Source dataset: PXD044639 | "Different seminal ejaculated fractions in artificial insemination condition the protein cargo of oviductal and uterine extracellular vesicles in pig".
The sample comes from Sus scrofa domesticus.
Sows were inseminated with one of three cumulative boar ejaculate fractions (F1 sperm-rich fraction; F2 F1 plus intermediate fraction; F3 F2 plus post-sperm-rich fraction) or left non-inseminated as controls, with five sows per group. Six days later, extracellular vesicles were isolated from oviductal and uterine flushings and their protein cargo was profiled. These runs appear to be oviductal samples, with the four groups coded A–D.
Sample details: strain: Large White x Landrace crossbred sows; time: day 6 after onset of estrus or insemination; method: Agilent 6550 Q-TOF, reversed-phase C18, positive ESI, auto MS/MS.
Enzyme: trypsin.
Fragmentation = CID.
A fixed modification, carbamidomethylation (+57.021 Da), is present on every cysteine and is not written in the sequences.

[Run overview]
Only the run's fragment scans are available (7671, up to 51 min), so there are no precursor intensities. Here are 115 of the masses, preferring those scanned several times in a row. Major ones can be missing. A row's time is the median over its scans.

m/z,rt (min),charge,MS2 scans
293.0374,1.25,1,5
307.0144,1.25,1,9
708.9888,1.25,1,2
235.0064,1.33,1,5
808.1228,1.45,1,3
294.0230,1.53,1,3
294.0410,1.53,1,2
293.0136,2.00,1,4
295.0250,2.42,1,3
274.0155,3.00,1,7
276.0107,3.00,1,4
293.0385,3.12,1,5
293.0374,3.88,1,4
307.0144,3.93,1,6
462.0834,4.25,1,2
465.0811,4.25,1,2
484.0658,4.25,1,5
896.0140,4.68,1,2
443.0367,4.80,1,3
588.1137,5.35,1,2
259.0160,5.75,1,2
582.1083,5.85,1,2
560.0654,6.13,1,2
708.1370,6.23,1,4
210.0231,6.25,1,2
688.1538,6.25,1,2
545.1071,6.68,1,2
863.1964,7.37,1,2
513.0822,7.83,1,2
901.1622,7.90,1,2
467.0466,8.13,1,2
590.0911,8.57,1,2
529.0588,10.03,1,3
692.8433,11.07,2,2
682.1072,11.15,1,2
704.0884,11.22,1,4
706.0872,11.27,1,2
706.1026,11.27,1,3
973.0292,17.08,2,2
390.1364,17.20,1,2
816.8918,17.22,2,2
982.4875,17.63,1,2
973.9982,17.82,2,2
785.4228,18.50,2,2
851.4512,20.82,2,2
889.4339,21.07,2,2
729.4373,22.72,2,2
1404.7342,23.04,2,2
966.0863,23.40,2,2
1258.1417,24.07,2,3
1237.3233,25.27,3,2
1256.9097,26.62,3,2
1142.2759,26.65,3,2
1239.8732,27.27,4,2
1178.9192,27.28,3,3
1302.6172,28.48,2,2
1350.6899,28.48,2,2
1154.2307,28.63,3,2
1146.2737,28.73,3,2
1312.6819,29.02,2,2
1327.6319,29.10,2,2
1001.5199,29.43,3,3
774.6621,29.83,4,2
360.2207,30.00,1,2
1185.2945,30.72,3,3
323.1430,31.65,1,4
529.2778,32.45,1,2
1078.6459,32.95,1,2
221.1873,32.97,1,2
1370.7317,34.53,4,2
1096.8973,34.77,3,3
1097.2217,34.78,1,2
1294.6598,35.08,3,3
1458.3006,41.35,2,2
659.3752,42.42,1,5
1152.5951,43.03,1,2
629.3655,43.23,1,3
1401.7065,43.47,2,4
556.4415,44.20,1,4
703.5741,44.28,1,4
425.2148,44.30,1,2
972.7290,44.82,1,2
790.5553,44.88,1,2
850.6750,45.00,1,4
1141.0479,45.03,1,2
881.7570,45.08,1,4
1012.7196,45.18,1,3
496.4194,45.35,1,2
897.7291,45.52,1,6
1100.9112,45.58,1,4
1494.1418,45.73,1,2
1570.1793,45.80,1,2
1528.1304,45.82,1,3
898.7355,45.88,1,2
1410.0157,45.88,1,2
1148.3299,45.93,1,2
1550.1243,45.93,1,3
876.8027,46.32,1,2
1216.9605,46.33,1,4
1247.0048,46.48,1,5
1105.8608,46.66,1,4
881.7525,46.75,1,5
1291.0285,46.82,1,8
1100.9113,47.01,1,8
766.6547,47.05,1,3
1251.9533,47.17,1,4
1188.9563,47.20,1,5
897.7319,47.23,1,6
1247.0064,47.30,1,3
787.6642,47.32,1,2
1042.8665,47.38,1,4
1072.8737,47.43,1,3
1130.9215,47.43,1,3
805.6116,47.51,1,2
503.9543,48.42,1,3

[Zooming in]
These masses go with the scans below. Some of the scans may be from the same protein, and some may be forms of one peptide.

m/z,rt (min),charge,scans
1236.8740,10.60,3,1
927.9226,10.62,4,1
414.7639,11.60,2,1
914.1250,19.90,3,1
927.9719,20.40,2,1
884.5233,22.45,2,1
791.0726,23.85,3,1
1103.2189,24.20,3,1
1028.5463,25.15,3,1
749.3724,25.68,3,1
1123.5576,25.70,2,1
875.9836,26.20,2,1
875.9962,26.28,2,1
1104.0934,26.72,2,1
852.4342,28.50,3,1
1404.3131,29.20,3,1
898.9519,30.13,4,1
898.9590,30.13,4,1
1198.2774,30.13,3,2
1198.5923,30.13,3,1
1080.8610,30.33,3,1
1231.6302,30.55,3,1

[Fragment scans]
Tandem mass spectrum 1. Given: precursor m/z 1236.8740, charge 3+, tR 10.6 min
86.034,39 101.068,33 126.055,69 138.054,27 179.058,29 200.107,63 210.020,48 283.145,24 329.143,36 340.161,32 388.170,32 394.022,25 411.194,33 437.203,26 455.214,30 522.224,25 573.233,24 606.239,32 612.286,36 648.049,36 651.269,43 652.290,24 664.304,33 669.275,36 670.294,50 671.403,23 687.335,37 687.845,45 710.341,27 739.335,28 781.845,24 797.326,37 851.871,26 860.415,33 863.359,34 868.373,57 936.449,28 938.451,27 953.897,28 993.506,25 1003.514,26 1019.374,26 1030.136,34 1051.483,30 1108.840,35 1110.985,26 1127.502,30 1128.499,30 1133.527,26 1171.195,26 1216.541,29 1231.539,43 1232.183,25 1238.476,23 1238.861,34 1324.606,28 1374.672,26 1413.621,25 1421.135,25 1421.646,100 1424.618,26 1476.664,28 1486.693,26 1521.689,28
Shortlist:
#1 AQEGPGQAEPPAATEAQGADSENEPPAATPEPHEAEK (confidence 60%)
Source protein: Na(+)/H(+) exchange regulatory cofactor NHE-RF (NHERF1, A0A4X1SHQ2), if the peptide is right
Labelled peaks:
* 329.14 = b_3
* 340.16 = internal-GPGQ
* 411.19 = y_7-H2O^2+
* 522.22 = b_6-H2O
* 651.27 = b_7-NH3
* 687.34 = y_13^2+
* 710.34 = y_6
* 739.34 = b_8
* 868.37 = b_9
* 936.45 = y_8
* 1127.50 = y_34^3+
* 1133.53 = b_12
* 1421.14 = y_28^2+
* 1476.66 = y_29-H2O^2+

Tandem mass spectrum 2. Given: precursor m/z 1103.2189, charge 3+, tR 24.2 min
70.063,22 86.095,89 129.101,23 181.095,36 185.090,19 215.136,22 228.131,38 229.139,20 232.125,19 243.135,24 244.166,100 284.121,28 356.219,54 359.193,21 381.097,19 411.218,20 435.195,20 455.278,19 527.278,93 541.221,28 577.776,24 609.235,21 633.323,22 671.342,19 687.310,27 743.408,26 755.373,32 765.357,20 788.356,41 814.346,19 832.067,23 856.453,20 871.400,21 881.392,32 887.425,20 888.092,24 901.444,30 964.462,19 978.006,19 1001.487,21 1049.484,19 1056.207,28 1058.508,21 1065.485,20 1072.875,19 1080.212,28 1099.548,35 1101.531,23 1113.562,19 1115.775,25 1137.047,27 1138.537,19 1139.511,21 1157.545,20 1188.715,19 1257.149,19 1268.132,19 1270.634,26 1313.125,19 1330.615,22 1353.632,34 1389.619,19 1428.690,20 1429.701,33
Shortlist:
#1 ITDNDIQSLVLEIEGTNVSTTYITCPADPK (confidence 90%)
Source protein: Cilia-and flagella-associated protein 20 (CFAP20, F2Z513)
Labelled peaks:
* 70.06 = imm. P
* 86.10 = imm. L/I
* 129.10 = y_1-H2O
* 215.14 = b_2
* 244.17 = y_2
* 284.12 = internal-PAD
* 356.22 = internal-LEI
* 359.19 = y_3
* 527.28 = y_5
* 541.22 = b_5-H2O
* 687.31 = y_6
* 788.36 = y_7
* 887.43 = b_8
* 901.44 = y_8
* 1099.55 = b_10
* 1353.63 = y_12

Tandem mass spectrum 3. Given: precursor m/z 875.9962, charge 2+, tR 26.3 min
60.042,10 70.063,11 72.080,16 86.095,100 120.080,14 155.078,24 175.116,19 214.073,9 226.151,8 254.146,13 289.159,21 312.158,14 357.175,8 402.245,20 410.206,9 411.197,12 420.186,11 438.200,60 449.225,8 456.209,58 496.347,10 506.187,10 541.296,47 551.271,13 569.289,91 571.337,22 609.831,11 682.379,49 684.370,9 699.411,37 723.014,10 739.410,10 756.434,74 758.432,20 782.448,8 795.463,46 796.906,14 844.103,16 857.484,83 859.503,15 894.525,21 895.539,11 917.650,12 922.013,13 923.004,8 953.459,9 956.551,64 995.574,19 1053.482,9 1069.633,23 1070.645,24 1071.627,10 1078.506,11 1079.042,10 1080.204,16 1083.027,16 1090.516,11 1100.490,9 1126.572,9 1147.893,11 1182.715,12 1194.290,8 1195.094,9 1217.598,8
Shortlist:
#1 (pyro)-QLSSGLLLVTGPLSLNR (confidence 99%)
Source protein: Large ribosomal subunit protein eL6 (RPL6, Q2YGT9)
Labelled peaks:
* 70.06 = imm. P
* 72.08 = imm. V
* 86.10 = imm. L/I
* 175.12 = y_1
* 289.16 = y_2
* 312.16 = b_3
* 402.25 = y_3
* 438.20 = b_5-H2O
* 456.21 = b_5
* 541.30 = a_6
* 569.29 = b_6
* 682.38 = b_7
* 699.41 = y_6
* 739.41 = y_7-NH3
* 756.43 = y_7
* 795.46 = b_8
* 857.48 = y_8
* 894.53 = b_9
* 956.55 = y_9
* 995.57 = b_10
* 1069.63 = y_10
* 1070.65 = y_10 isotope
* 1182.72 = y_11

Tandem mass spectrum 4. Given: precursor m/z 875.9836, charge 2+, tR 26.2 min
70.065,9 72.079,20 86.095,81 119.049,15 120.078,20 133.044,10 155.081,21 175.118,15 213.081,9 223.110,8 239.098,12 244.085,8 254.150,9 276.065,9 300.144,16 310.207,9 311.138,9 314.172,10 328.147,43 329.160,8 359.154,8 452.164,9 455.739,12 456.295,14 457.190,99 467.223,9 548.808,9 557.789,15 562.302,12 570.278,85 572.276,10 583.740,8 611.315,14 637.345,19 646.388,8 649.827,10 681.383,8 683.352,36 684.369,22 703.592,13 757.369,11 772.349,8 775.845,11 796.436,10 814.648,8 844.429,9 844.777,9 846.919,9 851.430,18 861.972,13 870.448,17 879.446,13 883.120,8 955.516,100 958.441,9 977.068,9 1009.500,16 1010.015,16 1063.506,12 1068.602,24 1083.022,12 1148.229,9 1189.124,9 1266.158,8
Shortlist:
#1 (ac)-GDLELLLPGEADVLVR (confidence 90%)
Source protein: Zinc finger MYND domain-containing protein 10 (ZMYND10, A0A8D0KFS8)
Labelled peaks:
* 70.07 = imm. P
* 72.08 = imm. V
* 86.10 = imm. L/I
* 155.08 = internal-PG
* 175.12 = y_1
* 328.15 = b_3
* 457.19 = b_4
* 570.28 = b_5
* 683.35 = b_6
* 796.44 = b_7
* 955.52 = y_9
* 1068.60 = y_10

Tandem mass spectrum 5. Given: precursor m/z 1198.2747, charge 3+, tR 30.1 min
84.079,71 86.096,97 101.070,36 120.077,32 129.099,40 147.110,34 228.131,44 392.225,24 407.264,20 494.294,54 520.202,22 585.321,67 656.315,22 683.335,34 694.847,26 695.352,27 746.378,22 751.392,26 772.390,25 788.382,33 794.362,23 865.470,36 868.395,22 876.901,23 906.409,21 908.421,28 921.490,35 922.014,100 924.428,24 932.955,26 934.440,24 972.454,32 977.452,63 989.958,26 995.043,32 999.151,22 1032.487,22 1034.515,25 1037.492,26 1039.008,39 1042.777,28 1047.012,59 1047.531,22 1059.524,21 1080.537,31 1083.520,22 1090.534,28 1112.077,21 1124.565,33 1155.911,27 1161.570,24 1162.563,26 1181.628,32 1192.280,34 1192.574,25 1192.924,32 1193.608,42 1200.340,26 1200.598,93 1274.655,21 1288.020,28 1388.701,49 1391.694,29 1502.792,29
Shortlist:
#1 KLDLDSDGQLDFQEFLNLIGGLAIACHDSFIK (confidence 99%)
Source protein: Protein S100-A11 (S100A11, P31950)
Labelled peaks:
* 84.08 = imm. K-NH3
* 86.10 = imm. L/I
* 101.07 = imm. Q
* 147.11 = y_1
* 407.26 = y_3
* 494.29 = y_4
* 520.20 = internal-DFQE
* 585.32 = b_5
* 694.85 = y_13^2+
* 695.35 = y_13^2+ isotope
* 746.38 = y_6
* 751.39 = y_14^2+
* 794.36 = b_14-NH3^2+
* 906.41 = y_7
* 921.49 = y_17^2+
* 924.43 = b_16-NH3^2+
* 932.96 = b_16^2+
* 972.45 = b_9
* 977.45 = y_8
* 989.96 = b_17^2+
* 995.04 = y_18^2+
* 1037.49 = b_18-H2O^2+
* 1090.53 = y_9
* 1161.57 = y_10
* 1192.28 = precursor-H2O^3+
* 1192.57 = precursor-NH3^3+
* 1200.60 = b_11
* 1274.66 = y_11
* 1388.70 = y_13

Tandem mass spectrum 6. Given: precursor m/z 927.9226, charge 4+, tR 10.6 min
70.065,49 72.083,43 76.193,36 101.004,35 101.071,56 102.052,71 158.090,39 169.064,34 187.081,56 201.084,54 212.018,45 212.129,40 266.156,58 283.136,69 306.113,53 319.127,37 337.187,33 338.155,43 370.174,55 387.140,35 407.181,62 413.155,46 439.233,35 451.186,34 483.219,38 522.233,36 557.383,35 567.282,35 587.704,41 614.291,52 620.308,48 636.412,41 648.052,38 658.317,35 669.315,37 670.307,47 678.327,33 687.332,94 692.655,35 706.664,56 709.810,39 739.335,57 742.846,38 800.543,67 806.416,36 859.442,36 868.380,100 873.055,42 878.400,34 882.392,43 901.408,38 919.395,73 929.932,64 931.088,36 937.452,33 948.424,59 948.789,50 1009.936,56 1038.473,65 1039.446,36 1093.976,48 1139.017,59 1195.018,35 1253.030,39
Shortlist:
#1 AQEGPGQAEPPAATEAQGADSENEPPAATPEPHEAEK (confidence 60%)
Source protein: Na(+)/H(+) exchange regulatory cofactor NHE-RF (NHERF1, A0A4X1SHQ2), if the peptide is right
Labelled peaks:
* 70.07 = imm. P
* 101.07 = imm. Q
* 337.19 = internal-PPAA
* 370.17 = y_10^3+
* 483.22 = b_5
* 522.23 = b_6-H2O
* 678.33 = y_13-H2O^2+
* 687.33 = y_13^2+
* 692.66 = y_20^3+
* 739.34 = b_8
* 742.85 = y_14-H2O^2+
* 868.38 = b_9
* 948.42 = b_10-NH3
* 1009.94 = y_19^2+
* 1038.47 = y_20^2+
* 1093.98 = y_21-NH3^2+
* 1253.03 = y_24^2+

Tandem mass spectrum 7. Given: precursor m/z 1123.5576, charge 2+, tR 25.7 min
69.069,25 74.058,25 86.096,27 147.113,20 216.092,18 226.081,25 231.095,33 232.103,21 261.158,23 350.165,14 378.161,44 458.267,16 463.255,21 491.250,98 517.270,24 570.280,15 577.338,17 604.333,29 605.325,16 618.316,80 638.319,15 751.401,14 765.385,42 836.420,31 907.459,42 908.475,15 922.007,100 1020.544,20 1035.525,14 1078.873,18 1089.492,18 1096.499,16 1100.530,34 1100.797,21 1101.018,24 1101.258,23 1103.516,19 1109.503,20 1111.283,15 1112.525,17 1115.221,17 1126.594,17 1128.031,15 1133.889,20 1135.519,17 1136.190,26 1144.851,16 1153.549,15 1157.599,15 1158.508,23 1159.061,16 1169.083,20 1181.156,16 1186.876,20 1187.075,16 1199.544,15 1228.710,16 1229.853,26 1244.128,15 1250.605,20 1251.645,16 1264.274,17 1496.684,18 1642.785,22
Shortlist:
#1 TEFLIFMNTELAAFTQNQK (confidence 99%)
Source protein: Protein S100-A11 (S100A11, P31950)
Labelled peaks:
* 86.10 = imm. L/I
* 147.11 = y_1
* 231.10 = b_2
* 350.17 = a_3
* 378.16 = b_3
* 463.26 = a_4
* 491.25 = b_4
* 517.27 = y_4
* 604.33 = b_5
* 618.32 = y_5
* 751.40 = b_6
* 765.39 = y_6
* 836.42 = y_7
* 907.46 = y_8
* 1020.54 = y_9
* 1642.79 = y_14

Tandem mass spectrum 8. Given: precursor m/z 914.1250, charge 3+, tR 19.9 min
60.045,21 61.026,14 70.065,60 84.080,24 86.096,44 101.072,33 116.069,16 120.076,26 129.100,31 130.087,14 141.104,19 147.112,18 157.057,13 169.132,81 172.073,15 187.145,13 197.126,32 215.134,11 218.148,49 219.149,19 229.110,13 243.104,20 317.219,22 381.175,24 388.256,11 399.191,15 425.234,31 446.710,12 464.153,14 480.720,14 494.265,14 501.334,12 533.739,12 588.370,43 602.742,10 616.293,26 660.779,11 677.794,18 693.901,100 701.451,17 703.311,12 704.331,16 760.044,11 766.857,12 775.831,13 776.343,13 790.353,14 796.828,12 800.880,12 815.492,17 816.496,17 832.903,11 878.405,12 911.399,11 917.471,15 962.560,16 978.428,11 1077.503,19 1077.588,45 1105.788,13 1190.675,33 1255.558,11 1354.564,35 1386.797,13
Shortlist:
#1 KEDTAASSTSSSSDPVLDFNISLAVAK (confidence 99%)
Source protein: Na(+)/H(+) exchange regulatory cofactor NHE-RF (NHERF1, A0A4X1SHQ2)
Labelled peaks:
* 60.05 = imm. S
* 70.07 = imm. P
* 84.08 = imm. K-NH3
* 86.10 = imm. L/I
* 129.10 = y_1-H2O
* 130.09 = y_1-NH3
* 147.11 = y_1
* 169.13 = internal-PV-CO
* 197.13 = internal-PV
* 218.15 = y_2
* 317.22 = y_3
* 388.26 = y_4
* 480.72 = b_10-H2O^2+
* 501.33 = y_5
* 588.37 = y_6
* 616.29 = b_6
* 677.79 = b_14^2+
* 693.90 = y_13^2+
* 701.45 = y_7
* 775.83 = b_16^2+
* 790.35 = b_8
* 815.49 = y_8
* 816.50 = y_8 isotope
* 962.56 = y_9
* 978.43 = b_10
* 1077.59 = y_10
* 1190.68 = y_11
* 1354.56 = b_14
* 1386.80 = y_13

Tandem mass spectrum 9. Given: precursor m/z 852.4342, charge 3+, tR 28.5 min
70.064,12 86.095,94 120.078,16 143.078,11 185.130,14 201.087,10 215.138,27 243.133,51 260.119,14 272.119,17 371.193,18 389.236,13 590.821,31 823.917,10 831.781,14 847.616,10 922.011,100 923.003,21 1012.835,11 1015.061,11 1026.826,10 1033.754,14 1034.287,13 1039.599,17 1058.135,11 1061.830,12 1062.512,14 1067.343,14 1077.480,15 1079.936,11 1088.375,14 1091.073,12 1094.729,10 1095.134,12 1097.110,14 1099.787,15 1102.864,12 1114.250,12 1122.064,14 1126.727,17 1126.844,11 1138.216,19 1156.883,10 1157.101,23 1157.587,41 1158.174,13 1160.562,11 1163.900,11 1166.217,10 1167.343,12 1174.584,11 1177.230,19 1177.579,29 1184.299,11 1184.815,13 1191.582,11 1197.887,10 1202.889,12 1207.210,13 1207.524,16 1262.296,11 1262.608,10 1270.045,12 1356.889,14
Shortlist:
#1 IEAGLDLLHFALAEADCLDVLEK (confidence 90%)
Source protein: Nucleoside diphosphate kinase-like domain-containing protein (A0A8D0X8J0)
Labelled peaks:
* 86.10 = imm. L/I
* 120.08 = imm. F
* 215.14 = a_2
* 243.13 = b_2
* 371.19 = b_4
* 389.24 = y_3
* 590.82 = b_11^2+
* 1062.51 = y_9
* 1157.10 = y_21^2+
* 1262.61 = y_11

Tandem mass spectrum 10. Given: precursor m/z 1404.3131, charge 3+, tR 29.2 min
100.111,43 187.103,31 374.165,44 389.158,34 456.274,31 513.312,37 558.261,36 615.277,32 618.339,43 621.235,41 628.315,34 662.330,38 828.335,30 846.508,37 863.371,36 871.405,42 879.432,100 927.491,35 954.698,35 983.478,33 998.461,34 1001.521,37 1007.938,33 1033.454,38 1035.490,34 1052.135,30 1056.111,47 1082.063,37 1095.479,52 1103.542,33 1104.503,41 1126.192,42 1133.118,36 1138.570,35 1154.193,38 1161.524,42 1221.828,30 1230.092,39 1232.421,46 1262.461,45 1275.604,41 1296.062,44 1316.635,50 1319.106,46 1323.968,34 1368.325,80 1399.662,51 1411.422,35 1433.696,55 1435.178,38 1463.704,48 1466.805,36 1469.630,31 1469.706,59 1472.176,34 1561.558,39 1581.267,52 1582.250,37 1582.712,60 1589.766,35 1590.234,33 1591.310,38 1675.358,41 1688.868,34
Shortlist:
#1 LDCPFETAVQLAAYNLQAELGDYDLAEHSPELVSEFR (confidence 60%)
Source protein: Band 4.1-like protein 5 (EPB41L5, A0A8D2C345), if the peptide is right
Labelled peaks:
* 863.37 = b_7
* 1033.45 = b_9
* 1161.52 = b_10
* 1316.64 = y_23^2+
* 1399.66 = b_13-NH3
* 1433.70 = y_25^2+
* 1581.27 = y_28-NH3^2+
* 1589.77 = y_28^2+

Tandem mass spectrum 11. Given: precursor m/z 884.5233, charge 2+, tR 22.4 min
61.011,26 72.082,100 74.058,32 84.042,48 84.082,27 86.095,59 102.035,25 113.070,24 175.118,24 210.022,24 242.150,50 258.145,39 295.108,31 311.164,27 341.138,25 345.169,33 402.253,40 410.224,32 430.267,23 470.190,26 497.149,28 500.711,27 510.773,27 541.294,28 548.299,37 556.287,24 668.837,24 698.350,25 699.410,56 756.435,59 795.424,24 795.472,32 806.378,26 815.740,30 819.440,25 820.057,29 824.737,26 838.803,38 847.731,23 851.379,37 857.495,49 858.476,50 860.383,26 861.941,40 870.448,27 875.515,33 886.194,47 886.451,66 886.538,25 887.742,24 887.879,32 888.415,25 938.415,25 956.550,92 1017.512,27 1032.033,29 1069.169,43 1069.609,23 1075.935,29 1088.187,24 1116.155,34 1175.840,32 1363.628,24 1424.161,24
Relative to scan 3, the neutral mass is about 17.05 Da heavier. Shared peaks include that scan's y_1, y_3, y_7, y_8 and y_9.
Shortlist:
#1 QLSSGLLLVTGPLSLNR (confidence 98%)
Source protein: Large ribosomal subunit protein eL6 (RPL6, Q2YGT9)
Labelled peaks:
* 72.08 = imm. V
* 86.10 = imm. L/I
* 175.12 = y_1
* 242.15 = b_2
* 258.15 = internal-SGL
* 402.25 = y_3
* 699.41 = b_7
* 756.44 = y_7
* 795.47 = b_8-NH3
* 857.50 = y_8
* 875.52 = precursor-H2O^2+
* 956.55 = y_9
* 1069.61 = b_11

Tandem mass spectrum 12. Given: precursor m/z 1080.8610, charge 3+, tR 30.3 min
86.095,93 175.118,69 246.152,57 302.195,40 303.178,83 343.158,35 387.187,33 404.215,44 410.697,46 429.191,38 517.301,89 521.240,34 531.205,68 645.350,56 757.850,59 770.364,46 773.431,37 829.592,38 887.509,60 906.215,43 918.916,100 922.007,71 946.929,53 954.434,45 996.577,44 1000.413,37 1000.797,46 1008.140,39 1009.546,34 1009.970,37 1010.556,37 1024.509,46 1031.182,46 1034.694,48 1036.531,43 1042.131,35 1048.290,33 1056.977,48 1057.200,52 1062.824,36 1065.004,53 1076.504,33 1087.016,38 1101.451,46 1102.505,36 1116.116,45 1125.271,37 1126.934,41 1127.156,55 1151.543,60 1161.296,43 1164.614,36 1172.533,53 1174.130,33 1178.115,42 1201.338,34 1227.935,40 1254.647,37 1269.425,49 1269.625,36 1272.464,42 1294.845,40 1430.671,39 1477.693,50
Shortlist:
#1 EGLLEFVDITATSDTNEIQDYLQQLTGAR (confidence 60%)
#2 PWPFWM(ox)RSSCVPSSSLSTTSPRLCIQR via the M+1 peak (confidence 10%)
The evidence is split between these peptides.
Source protein: Glutaredoxin-1 (GLRX, P12309), if the peptide is right
Labelled peaks, taking the likeliest candidate:
* 86.10 = imm. L/I
* 175.12 = y_1
* 246.15 = y_2
* 303.18 = y_3
* 517.30 = y_5
* 773.43 = y_7
* 1164.61 = y_10

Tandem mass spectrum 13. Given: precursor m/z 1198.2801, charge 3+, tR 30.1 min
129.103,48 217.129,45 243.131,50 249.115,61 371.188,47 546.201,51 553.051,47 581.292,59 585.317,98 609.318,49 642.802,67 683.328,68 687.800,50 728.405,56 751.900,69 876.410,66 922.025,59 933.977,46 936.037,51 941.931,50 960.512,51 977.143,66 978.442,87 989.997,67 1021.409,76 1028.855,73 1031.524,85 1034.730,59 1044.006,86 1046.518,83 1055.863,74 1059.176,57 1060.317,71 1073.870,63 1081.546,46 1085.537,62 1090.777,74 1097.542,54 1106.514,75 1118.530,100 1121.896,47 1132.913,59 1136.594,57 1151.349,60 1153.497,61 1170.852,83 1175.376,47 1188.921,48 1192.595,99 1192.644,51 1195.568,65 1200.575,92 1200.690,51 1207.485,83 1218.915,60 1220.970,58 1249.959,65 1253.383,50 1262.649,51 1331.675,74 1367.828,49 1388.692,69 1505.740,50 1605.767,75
Same precursor as scan 5 and at about the same time. Shared peaks include scan 5's b_5, b_11 and y_13.
Shortlist:
#1 KLDLDSDGQLDFQEFLNLIGGLAIACHDSFIK (confidence 90%)
Source protein: Protein S100-A11 (S100A11, P31950)
Labelled peaks:
* 129.10 = y_1-H2O
* 581.29 = y_10^2+
* 585.32 = b_5
* 609.32 = y_5
* 876.41 = b_15^2+
* 1046.52 = b_18^2+
* 1085.54 = b_10
* 1192.60 = precursor-NH3^3+
* 1200.58 = b_11
* 1331.68 = y_12
* 1388.69 = y_13

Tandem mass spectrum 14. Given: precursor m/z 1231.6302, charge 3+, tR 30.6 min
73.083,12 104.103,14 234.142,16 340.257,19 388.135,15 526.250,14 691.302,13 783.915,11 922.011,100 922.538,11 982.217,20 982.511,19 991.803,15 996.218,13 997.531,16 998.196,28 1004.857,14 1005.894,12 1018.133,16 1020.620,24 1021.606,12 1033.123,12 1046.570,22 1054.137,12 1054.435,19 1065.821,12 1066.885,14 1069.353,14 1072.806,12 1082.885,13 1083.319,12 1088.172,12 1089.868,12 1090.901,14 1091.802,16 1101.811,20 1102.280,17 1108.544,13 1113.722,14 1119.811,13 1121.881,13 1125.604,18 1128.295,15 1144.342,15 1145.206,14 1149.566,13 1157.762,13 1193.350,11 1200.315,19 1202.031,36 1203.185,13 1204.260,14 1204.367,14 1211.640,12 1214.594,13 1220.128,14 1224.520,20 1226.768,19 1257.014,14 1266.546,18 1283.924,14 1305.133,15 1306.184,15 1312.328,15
Shortlist:
#1 ILIPGINEAVAPLTEEELALYDQIDFDLAEYSK (confidence 60%)
Source protein: Cytosolic non-specific dipeptidase (CNDP2, F1SNL7), if the peptide is right
Labelled peaks:
* 234.14 = y_2
* 340.26 = b_3
* 526.25 = y_4
* 1020.62 = b_10

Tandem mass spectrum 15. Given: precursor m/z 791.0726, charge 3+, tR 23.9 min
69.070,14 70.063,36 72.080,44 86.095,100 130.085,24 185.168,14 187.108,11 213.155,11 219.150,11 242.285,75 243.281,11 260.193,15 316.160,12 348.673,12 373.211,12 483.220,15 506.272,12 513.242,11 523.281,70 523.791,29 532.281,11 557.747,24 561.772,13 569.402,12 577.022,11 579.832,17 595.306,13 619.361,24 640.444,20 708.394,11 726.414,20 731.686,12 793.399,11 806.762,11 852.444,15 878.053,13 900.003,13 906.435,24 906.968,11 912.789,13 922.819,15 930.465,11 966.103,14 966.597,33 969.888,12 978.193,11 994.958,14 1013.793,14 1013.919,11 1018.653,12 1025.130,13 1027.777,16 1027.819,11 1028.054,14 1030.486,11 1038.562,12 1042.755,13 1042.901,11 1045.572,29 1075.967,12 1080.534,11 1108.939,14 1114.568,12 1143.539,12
Shortlist:
#1 VLNECVHFDVLPAFNALGDLK (confidence 60%)
Source protein: 2'-5' oligoadenylate synthase (OAS2, A0A8D1MBA0), if the peptide is right
Labelled peaks:
* 70.06 = imm. P
* 72.08 = imm. V
* 86.10 = imm. L/I
* 130.09 = y_1-NH3
* 185.17 = a_2
* 213.16 = b_2
* 260.19 = y_2
* 316.16 = internal-PAF
* 523.28 = y_10^2+
* 557.75 = b_9^2+
* 579.83 = y_11^2+
* 1045.57 = y_10

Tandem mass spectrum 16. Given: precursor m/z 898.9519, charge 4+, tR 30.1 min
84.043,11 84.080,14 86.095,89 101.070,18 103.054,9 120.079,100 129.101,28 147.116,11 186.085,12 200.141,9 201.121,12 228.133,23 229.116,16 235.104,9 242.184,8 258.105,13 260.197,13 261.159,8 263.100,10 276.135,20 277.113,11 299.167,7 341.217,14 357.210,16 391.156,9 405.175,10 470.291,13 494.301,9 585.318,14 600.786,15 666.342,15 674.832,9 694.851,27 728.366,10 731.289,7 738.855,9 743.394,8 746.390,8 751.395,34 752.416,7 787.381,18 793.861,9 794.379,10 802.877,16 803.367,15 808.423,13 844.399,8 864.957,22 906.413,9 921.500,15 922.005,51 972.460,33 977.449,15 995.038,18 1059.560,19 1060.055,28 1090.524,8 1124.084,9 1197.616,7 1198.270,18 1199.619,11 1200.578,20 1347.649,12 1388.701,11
Same neutral mass as scan 5, at another charge and at about the same time. The peaks in common include scan 5's y_7, y_8, y_9, y_13, y_13^2+, y_14^2+, y_17^2+ and y_18^2+.
Shortlist:
#1 KLDLDSDGQLDFQEFLNLIGGLAIACHDSFIK (confidence 99%)
Source protein: Protein S100-A11 (S100A11, P31950)
Labelled peaks:
* 84.08 = imm. K-NH3
* 86.10 = imm. L/I
* 101.07 = imm. Q
* 120.08 = imm. F
* 129.10 = y_1-H2O
* 186.09 = internal-GQ
* 200.14 = internal-LN-CO
* 228.13 = internal-LN
* 229.12 = internal-LD
* 242.18 = b_2
* 260.20 = y_2
* 261.16 = internal-FL
* 263.10 = internal-DF
* 276.14 = internal-FQ
* 341.22 = internal-LNL
* 357.21 = b_3
* 405.18 = internal-FQE
* 470.29 = b_4
* 494.30 = y_4
* 585.32 = b_5
* 600.79 = b_11^2+
* 666.34 = y_12^2+
* 694.85 = y_13^2+
* 728.37 = y_6-H2O
* 746.39 = y_6
* 751.40 = y_14^2+
* 787.38 = b_7
* 793.86 = b_14-H2O^2+
* 802.88 = b_14^2+
* 844.40 = b_8
* 864.96 = y_16^2+
* 906.41 = y_7
* 921.50 = y_17^2+
* 972.46 = b_9
* 977.45 = y_8
* 995.04 = y_18^2+
* 1059.56 = y_19^2+
* 1060.06 = y_19^2+ isotope
* 1090.52 = y_9
* 1198.27 = precursor^3+
* 1200.58 = b_11
* 1347.65 = b_12
* 1388.70 = y_13

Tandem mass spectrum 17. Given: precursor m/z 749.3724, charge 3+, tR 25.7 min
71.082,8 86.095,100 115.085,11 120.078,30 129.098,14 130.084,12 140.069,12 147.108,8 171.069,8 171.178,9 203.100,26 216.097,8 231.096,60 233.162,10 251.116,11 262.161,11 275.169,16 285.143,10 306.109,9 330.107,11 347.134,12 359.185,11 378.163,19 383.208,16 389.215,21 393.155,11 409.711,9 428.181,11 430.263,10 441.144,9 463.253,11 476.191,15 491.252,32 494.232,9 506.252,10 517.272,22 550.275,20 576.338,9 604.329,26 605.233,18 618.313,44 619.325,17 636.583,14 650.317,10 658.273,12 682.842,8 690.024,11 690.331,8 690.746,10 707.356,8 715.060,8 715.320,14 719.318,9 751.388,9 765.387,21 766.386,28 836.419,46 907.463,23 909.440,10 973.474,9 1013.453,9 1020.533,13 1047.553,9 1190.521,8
Same neutral mass as scan 7, at another charge and at about the same time. The peaks in common include that scan's b_5, b_6, y_4, y_5, y_6, y_7, y_8 and y_9.
Shortlist:
#1 TEFLIFMNTELAAFTQNQK (confidence 99%)
Source protein: Protein S100-A11 (S100A11, P31950)
Labelled peaks:
* 86.10 = imm. L/I
* 120.08 = imm. F
* 130.08 = y_1-NH3
* 203.10 = a_2
* 216.10 = internal-NT
* 231.10 = b_2
* 275.17 = y_2
* 347.13 = internal-MNT
* 378.16 = b_3
* 389.22 = y_3
* 393.16 = internal-FMN
* 409.71 = y_7-H2O^2+
* 463.25 = a_4
* 491.25 = b_4
* 517.27 = y_4
* 576.34 = a_5
* 604.33 = b_5
* 618.31 = y_5
* 682.84 = y_12^2+
* 751.39 = b_6
* 765.39 = y_6
* 836.42 = y_7
* 907.46 = y_8
* 1020.53 = y_9

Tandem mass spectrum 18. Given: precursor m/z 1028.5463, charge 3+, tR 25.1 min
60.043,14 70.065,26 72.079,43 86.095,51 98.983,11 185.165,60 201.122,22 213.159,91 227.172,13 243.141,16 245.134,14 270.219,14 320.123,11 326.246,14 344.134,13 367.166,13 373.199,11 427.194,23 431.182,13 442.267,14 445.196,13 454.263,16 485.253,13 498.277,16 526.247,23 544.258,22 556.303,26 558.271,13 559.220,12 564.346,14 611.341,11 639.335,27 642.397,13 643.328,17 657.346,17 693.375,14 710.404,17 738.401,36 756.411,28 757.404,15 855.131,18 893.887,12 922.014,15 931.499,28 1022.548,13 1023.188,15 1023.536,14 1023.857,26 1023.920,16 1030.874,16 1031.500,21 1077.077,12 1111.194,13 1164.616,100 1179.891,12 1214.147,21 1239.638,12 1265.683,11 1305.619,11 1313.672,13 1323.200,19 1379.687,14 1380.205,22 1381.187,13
Shortlist:
#1 VLLDDTVPLTAAIEASQSLQSHTEYIIR (confidence 90%)
Source protein: PX domain-containing protein kinase-like protein (PXK, A0A480EIA9)
Labelled peaks:
* 70.07 = imm. P
* 72.08 = imm. V
* 86.10 = imm. L/I
* 185.17 = a_2
* 201.12 = internal-TV
* 213.16 = b_2
* 326.25 = b_3
* 445.20 = internal-LDDT
* 454.26 = internal-PLTAA
* 556.30 = b_5
* 564.35 = y_4
* 639.34 = b_6-H2O
* 657.35 = b_6
* 738.40 = b_7-H2O
* 756.41 = b_7
* 931.50 = y_7
* 1022.55 = precursor-H2O^3+
* 1164.62 = y_21^2+
* 1214.15 = y_22^2+
* 1313.67 = y_24-NH3^2+
* 1379.69 = y_25^2+

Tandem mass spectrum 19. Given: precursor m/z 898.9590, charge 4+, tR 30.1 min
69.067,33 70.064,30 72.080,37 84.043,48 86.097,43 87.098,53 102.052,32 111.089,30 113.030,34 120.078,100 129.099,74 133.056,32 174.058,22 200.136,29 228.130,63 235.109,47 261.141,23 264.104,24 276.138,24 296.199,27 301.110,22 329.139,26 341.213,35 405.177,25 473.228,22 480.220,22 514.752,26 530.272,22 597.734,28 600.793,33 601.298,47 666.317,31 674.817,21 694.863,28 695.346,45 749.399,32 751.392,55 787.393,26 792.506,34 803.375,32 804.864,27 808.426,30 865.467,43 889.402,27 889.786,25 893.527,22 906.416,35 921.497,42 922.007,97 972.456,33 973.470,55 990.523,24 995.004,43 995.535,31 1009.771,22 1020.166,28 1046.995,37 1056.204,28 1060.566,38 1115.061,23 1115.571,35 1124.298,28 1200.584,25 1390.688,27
Same neutral mass as scan 5, at another charge and at about the same time. Recurring here: that scan's b_9, b_11, y_7, y_13^2+, y_14^2+ and y_17^2+.
Shortlist:
#1 KLDLDSDGQLDFQEFLNLIGGLAIACHDSFIK (confidence 90%)
Source protein: Protein S100-A11 (S100A11, P31950)
Labelled peaks:
* 86.10 = imm. L/I
* 120.08 = imm. F
* 405.18 = internal-FQE
* 480.22 = y_8-H2O^2+
* 600.79 = b_11^2+
* 601.30 = b_11^2+ isotope
* 694.86 = y_13^2+
* 749.40 = y_20^3+
* 751.39 = y_14^2+
* 787.39 = b_7
* 889.40 = y_7-NH3
* 906.42 = y_7
* 921.50 = y_17^2+
* 972.46 = b_9
* 1115.06 = y_20-NH3^2+
* 1115.57 = y_20-NH3^2+ isotope
* 1200.58 = b_11

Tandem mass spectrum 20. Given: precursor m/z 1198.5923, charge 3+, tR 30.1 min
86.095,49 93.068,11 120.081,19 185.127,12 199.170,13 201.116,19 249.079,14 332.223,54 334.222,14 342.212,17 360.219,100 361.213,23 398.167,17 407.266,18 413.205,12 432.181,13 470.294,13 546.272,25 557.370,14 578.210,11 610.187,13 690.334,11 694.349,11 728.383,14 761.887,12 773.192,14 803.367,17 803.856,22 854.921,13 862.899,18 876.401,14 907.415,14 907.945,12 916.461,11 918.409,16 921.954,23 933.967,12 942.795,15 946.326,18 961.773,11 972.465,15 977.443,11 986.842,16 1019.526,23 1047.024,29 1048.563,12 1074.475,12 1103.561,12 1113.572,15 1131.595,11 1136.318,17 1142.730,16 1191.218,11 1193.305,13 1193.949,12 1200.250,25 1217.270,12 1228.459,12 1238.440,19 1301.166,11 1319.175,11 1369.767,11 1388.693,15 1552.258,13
Shortlist:
#1 KLDLDSDGQLDFQ(deam)EFLNLIGGLAIACHDSFIK (confidence 25%)
#2 KLDLDSDGQLDFQEFLN(deam)LIGGLAIACHDSFIK (confidence 10%)
#3 KLDLDSDGQLDFQEFLNLIGGLAIACHDSFIK via the M+1 peak (confidence 5%)
Source protein: Protein S100-A11 (S100A11, P31950), if the peptide is right
Labelled peaks, taking the likeliest candidate:
* 86.10 = imm. L/I
* 120.08 = imm. F
* 407.27 = y_3
* 470.29 = b_4
* 728.38 = y_6-H2O
* 803.37 = b_14^2+
* 972.47 = b_9
* 977.44 = y_8
* 1047.02 = b_18^2+
* 1103.56 = b_19^2+
* 1388.69 = y_13

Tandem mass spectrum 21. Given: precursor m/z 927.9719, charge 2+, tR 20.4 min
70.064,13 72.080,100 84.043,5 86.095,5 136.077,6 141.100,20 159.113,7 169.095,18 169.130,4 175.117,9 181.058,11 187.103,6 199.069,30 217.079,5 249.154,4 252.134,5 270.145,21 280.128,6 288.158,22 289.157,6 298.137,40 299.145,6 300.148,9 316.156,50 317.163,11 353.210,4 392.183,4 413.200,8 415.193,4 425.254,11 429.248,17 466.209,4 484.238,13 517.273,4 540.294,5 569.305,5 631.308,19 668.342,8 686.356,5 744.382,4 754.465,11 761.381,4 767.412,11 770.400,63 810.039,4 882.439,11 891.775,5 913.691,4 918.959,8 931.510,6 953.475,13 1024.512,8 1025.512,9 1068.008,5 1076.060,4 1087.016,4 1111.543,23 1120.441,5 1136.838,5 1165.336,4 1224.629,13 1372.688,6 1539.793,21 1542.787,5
Shortlist:
#1 (ac)-SSVPAFLSAADVQDHLR (confidence 99%)
Source protein: Ketimine reductase mu-crystallin (A0A480NX20)
Labelled peaks:
* 70.06 = imm. P
* 72.08 = imm. V
* 84.04 = imm. Q-NH3
* 86.10 = imm. L/I
* 141.10 = internal-PA-CO
* 169.10 = internal-PA
* 175.12 = y_1
* 199.07 = b_2-H2O
* 217.08 = b_2
* 288.16 = a_3
* 298.14 = b_3-H2O
* 316.16 = b_3
* 413.20 = b_4
* 425.25 = y_3
* 429.25 = internal-PAFL
* 484.24 = b_5
* 540.29 = y_4
* 631.31 = b_6
* 668.34 = y_5
* 686.36 = y_12^2+
* 744.38 = b_7
* 761.38 = y_14-H2O^2+
* 767.41 = y_6
* 770.40 = y_14^2+
* 882.44 = y_7
* 918.96 = precursor-H2O^2+
* 953.48 = y_8
* 1024.51 = y_9
* 1025.51 = y_9 isotope
* 1111.54 = y_10
* 1224.63 = y_11
* 1539.79 = y_14

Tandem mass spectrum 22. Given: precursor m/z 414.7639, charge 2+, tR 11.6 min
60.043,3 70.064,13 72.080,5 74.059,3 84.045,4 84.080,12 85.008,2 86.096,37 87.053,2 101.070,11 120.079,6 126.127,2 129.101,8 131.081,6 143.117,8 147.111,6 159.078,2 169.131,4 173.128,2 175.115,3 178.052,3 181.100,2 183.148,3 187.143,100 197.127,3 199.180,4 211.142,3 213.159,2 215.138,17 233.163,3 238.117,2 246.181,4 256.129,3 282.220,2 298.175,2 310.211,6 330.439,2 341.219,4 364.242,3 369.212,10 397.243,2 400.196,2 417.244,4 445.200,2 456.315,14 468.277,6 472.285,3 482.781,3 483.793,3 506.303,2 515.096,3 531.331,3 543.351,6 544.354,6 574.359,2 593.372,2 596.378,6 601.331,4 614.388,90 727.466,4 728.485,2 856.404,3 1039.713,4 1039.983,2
Shortlist:
#1 TLASPLVK (confidence 90%)
Source protein: Ig-like domain-containing protein (A0A4X1W4H6)
Labelled peaks:
* 60.04 = imm. S
* 70.06 = imm. P
* 72.08 = imm. V
* 74.06 = a_1
* 84.08 = imm. K-NH3
* 86.10 = imm. L/I
* 129.10 = y_1-H2O
* 147.11 = y_1
* 183.15 = internal-PL-CO
* 187.14 = a_2
* 197.13 = b_2-H2O
* 211.14 = internal-PL
* 213.16 = internal-LV
* 215.14 = b_2
* 238.12 = internal-ASP-H2O
* 246.18 = y_2
* 256.13 = internal-ASP
* 298.18 = internal-SPL
* 310.21 = internal-PLV
* 364.24 = y_7^2+
* 369.21 = internal-LASP
* 397.24 = internal-SPLV
* 456.32 = y_4
* 543.35 = y_5
* 596.38 = y_6-H2O
* 614.39 = y_6
* 727.47 = y_7

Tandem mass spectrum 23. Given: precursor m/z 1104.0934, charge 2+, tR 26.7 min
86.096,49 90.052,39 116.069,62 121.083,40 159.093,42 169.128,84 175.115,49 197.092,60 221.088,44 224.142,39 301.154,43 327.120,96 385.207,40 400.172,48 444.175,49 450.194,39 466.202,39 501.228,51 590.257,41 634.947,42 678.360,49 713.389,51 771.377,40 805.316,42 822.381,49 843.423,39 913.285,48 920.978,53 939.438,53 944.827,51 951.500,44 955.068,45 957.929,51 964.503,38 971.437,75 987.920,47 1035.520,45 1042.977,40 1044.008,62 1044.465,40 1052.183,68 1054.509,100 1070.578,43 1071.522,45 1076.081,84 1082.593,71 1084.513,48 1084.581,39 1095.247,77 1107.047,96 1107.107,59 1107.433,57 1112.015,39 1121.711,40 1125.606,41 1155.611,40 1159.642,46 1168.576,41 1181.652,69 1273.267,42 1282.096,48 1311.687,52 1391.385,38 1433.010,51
Shortlist:
#1 EALAQTVLAEVPTQLVSYFK (confidence 60%)
#2 GGHGRLAAGHRPGALRGGPGAQR via the M+1 peak (confidence 10%)
The evidence is split between these peptides.
Source protein: Copine-1 (CPNE1, A0A8D1B0L8), if the peptide is right
Labelled peaks, taking the likeliest candidate:
* 86.10 = imm. L/I
* 385.21 = b_4
* 713.39 = b_7
* 1082.59 = y_9
* 1125.61 = b_11
* 1181.65 = y_10

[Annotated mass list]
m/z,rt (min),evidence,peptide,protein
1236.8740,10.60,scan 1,AQEGPGQAEPPAATEAQGADSENEPPAATPEPHEAEK (uncertain),"NHERF1, if the peptide is right"
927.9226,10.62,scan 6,AQEGPGQAEPPAATEAQGADSENEPPAATPEPHEAEK (uncertain),"NHERF1, if the peptide is right"
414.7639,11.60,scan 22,TLASPLVK,Ig-like domain-containing protein (A0A4X1W4H6)
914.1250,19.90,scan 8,KEDTAASSTSSSSDPVLDFNISLAVAK,NHERF1
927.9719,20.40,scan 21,(ac)-SSVPAFLSAADVQDHLR,Ketimine reductase mu-crystallin (A0A480NX20)
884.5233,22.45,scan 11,QLSSGLLLVTGPLSLNR,RPL6
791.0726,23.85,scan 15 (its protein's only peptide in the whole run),VLNECVHFDVLPAFNALGDLK (uncertain),"OAS2, if the peptide is right (rests on one peptide)"
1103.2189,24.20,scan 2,ITDNDIQSLVLEIEGTNVSTTYITCPADPK,CFAP20
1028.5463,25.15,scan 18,VLLDDTVPLTAAIEASQSLQSHTEYIIR,PXK
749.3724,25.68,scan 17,TEFLIFMNTELAAFTQNQK,S100A11
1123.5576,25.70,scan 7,TEFLIFMNTELAAFTQNQK,S100A11
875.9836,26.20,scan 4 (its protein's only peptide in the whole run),(ac)-GDLELLLPGEADVLVR,ZMYND10 (rests on one peptide)
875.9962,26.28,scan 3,(pyro)-QLSSGLLLVTGPLSLNR,RPL6
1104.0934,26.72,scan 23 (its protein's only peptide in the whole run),EALAQTVLAEVPTQLVSYFK (uncertain),"CPNE1, if the peptide is right (rests on one peptide)"
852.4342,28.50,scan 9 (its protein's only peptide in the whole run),IEAGLDLLHFALAEADCLDVLEK,Nucleoside diphosphate kinase-like domain-containing protein (A0A8D0X8J0) (rests on one peptide)
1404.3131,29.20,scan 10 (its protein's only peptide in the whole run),LDCPFETAVQLAAYNLQAELGDYDLAEHSPELVSEFR (uncertain),"EPB41L5, if the peptide is right (rests on one peptide)"
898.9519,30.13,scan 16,KLDLDSDGQLDFQEFLNLIGGLAIACHDSFIK,S100A11
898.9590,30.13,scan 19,KLDLDSDGQLDFQEFLNLIGGLAIACHDSFIK,S100A11
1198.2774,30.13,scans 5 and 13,KLDLDSDGQLDFQEFLNLIGGLAIACHDSFIK,S100A11
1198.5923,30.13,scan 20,KLDLDSDGQLDFQ(deam)EFLNLIGGLAIACHDSFIK (only a guess),"S100A11, if the peptide is right"
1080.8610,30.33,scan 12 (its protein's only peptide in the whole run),EGLLEFVDITATSDTNEIQDYLQQLTGAR (uncertain),"GLRX, if the peptide is right (rests on one peptide)"
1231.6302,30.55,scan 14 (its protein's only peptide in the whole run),ILIPGINEAVAPLTEEELALYDQIDFDLAEYSK (uncertain),"CNDP2, if the peptide is right (rests on one peptide)"

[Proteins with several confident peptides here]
- Scans 5, 7, 13, 16, 17 and 19: 2 peptides of Protein S100-A11 (S100A11, P31950). These scans cover residues 35-53 and 64-95 of its 99 residues. Scan 20 may belong here too.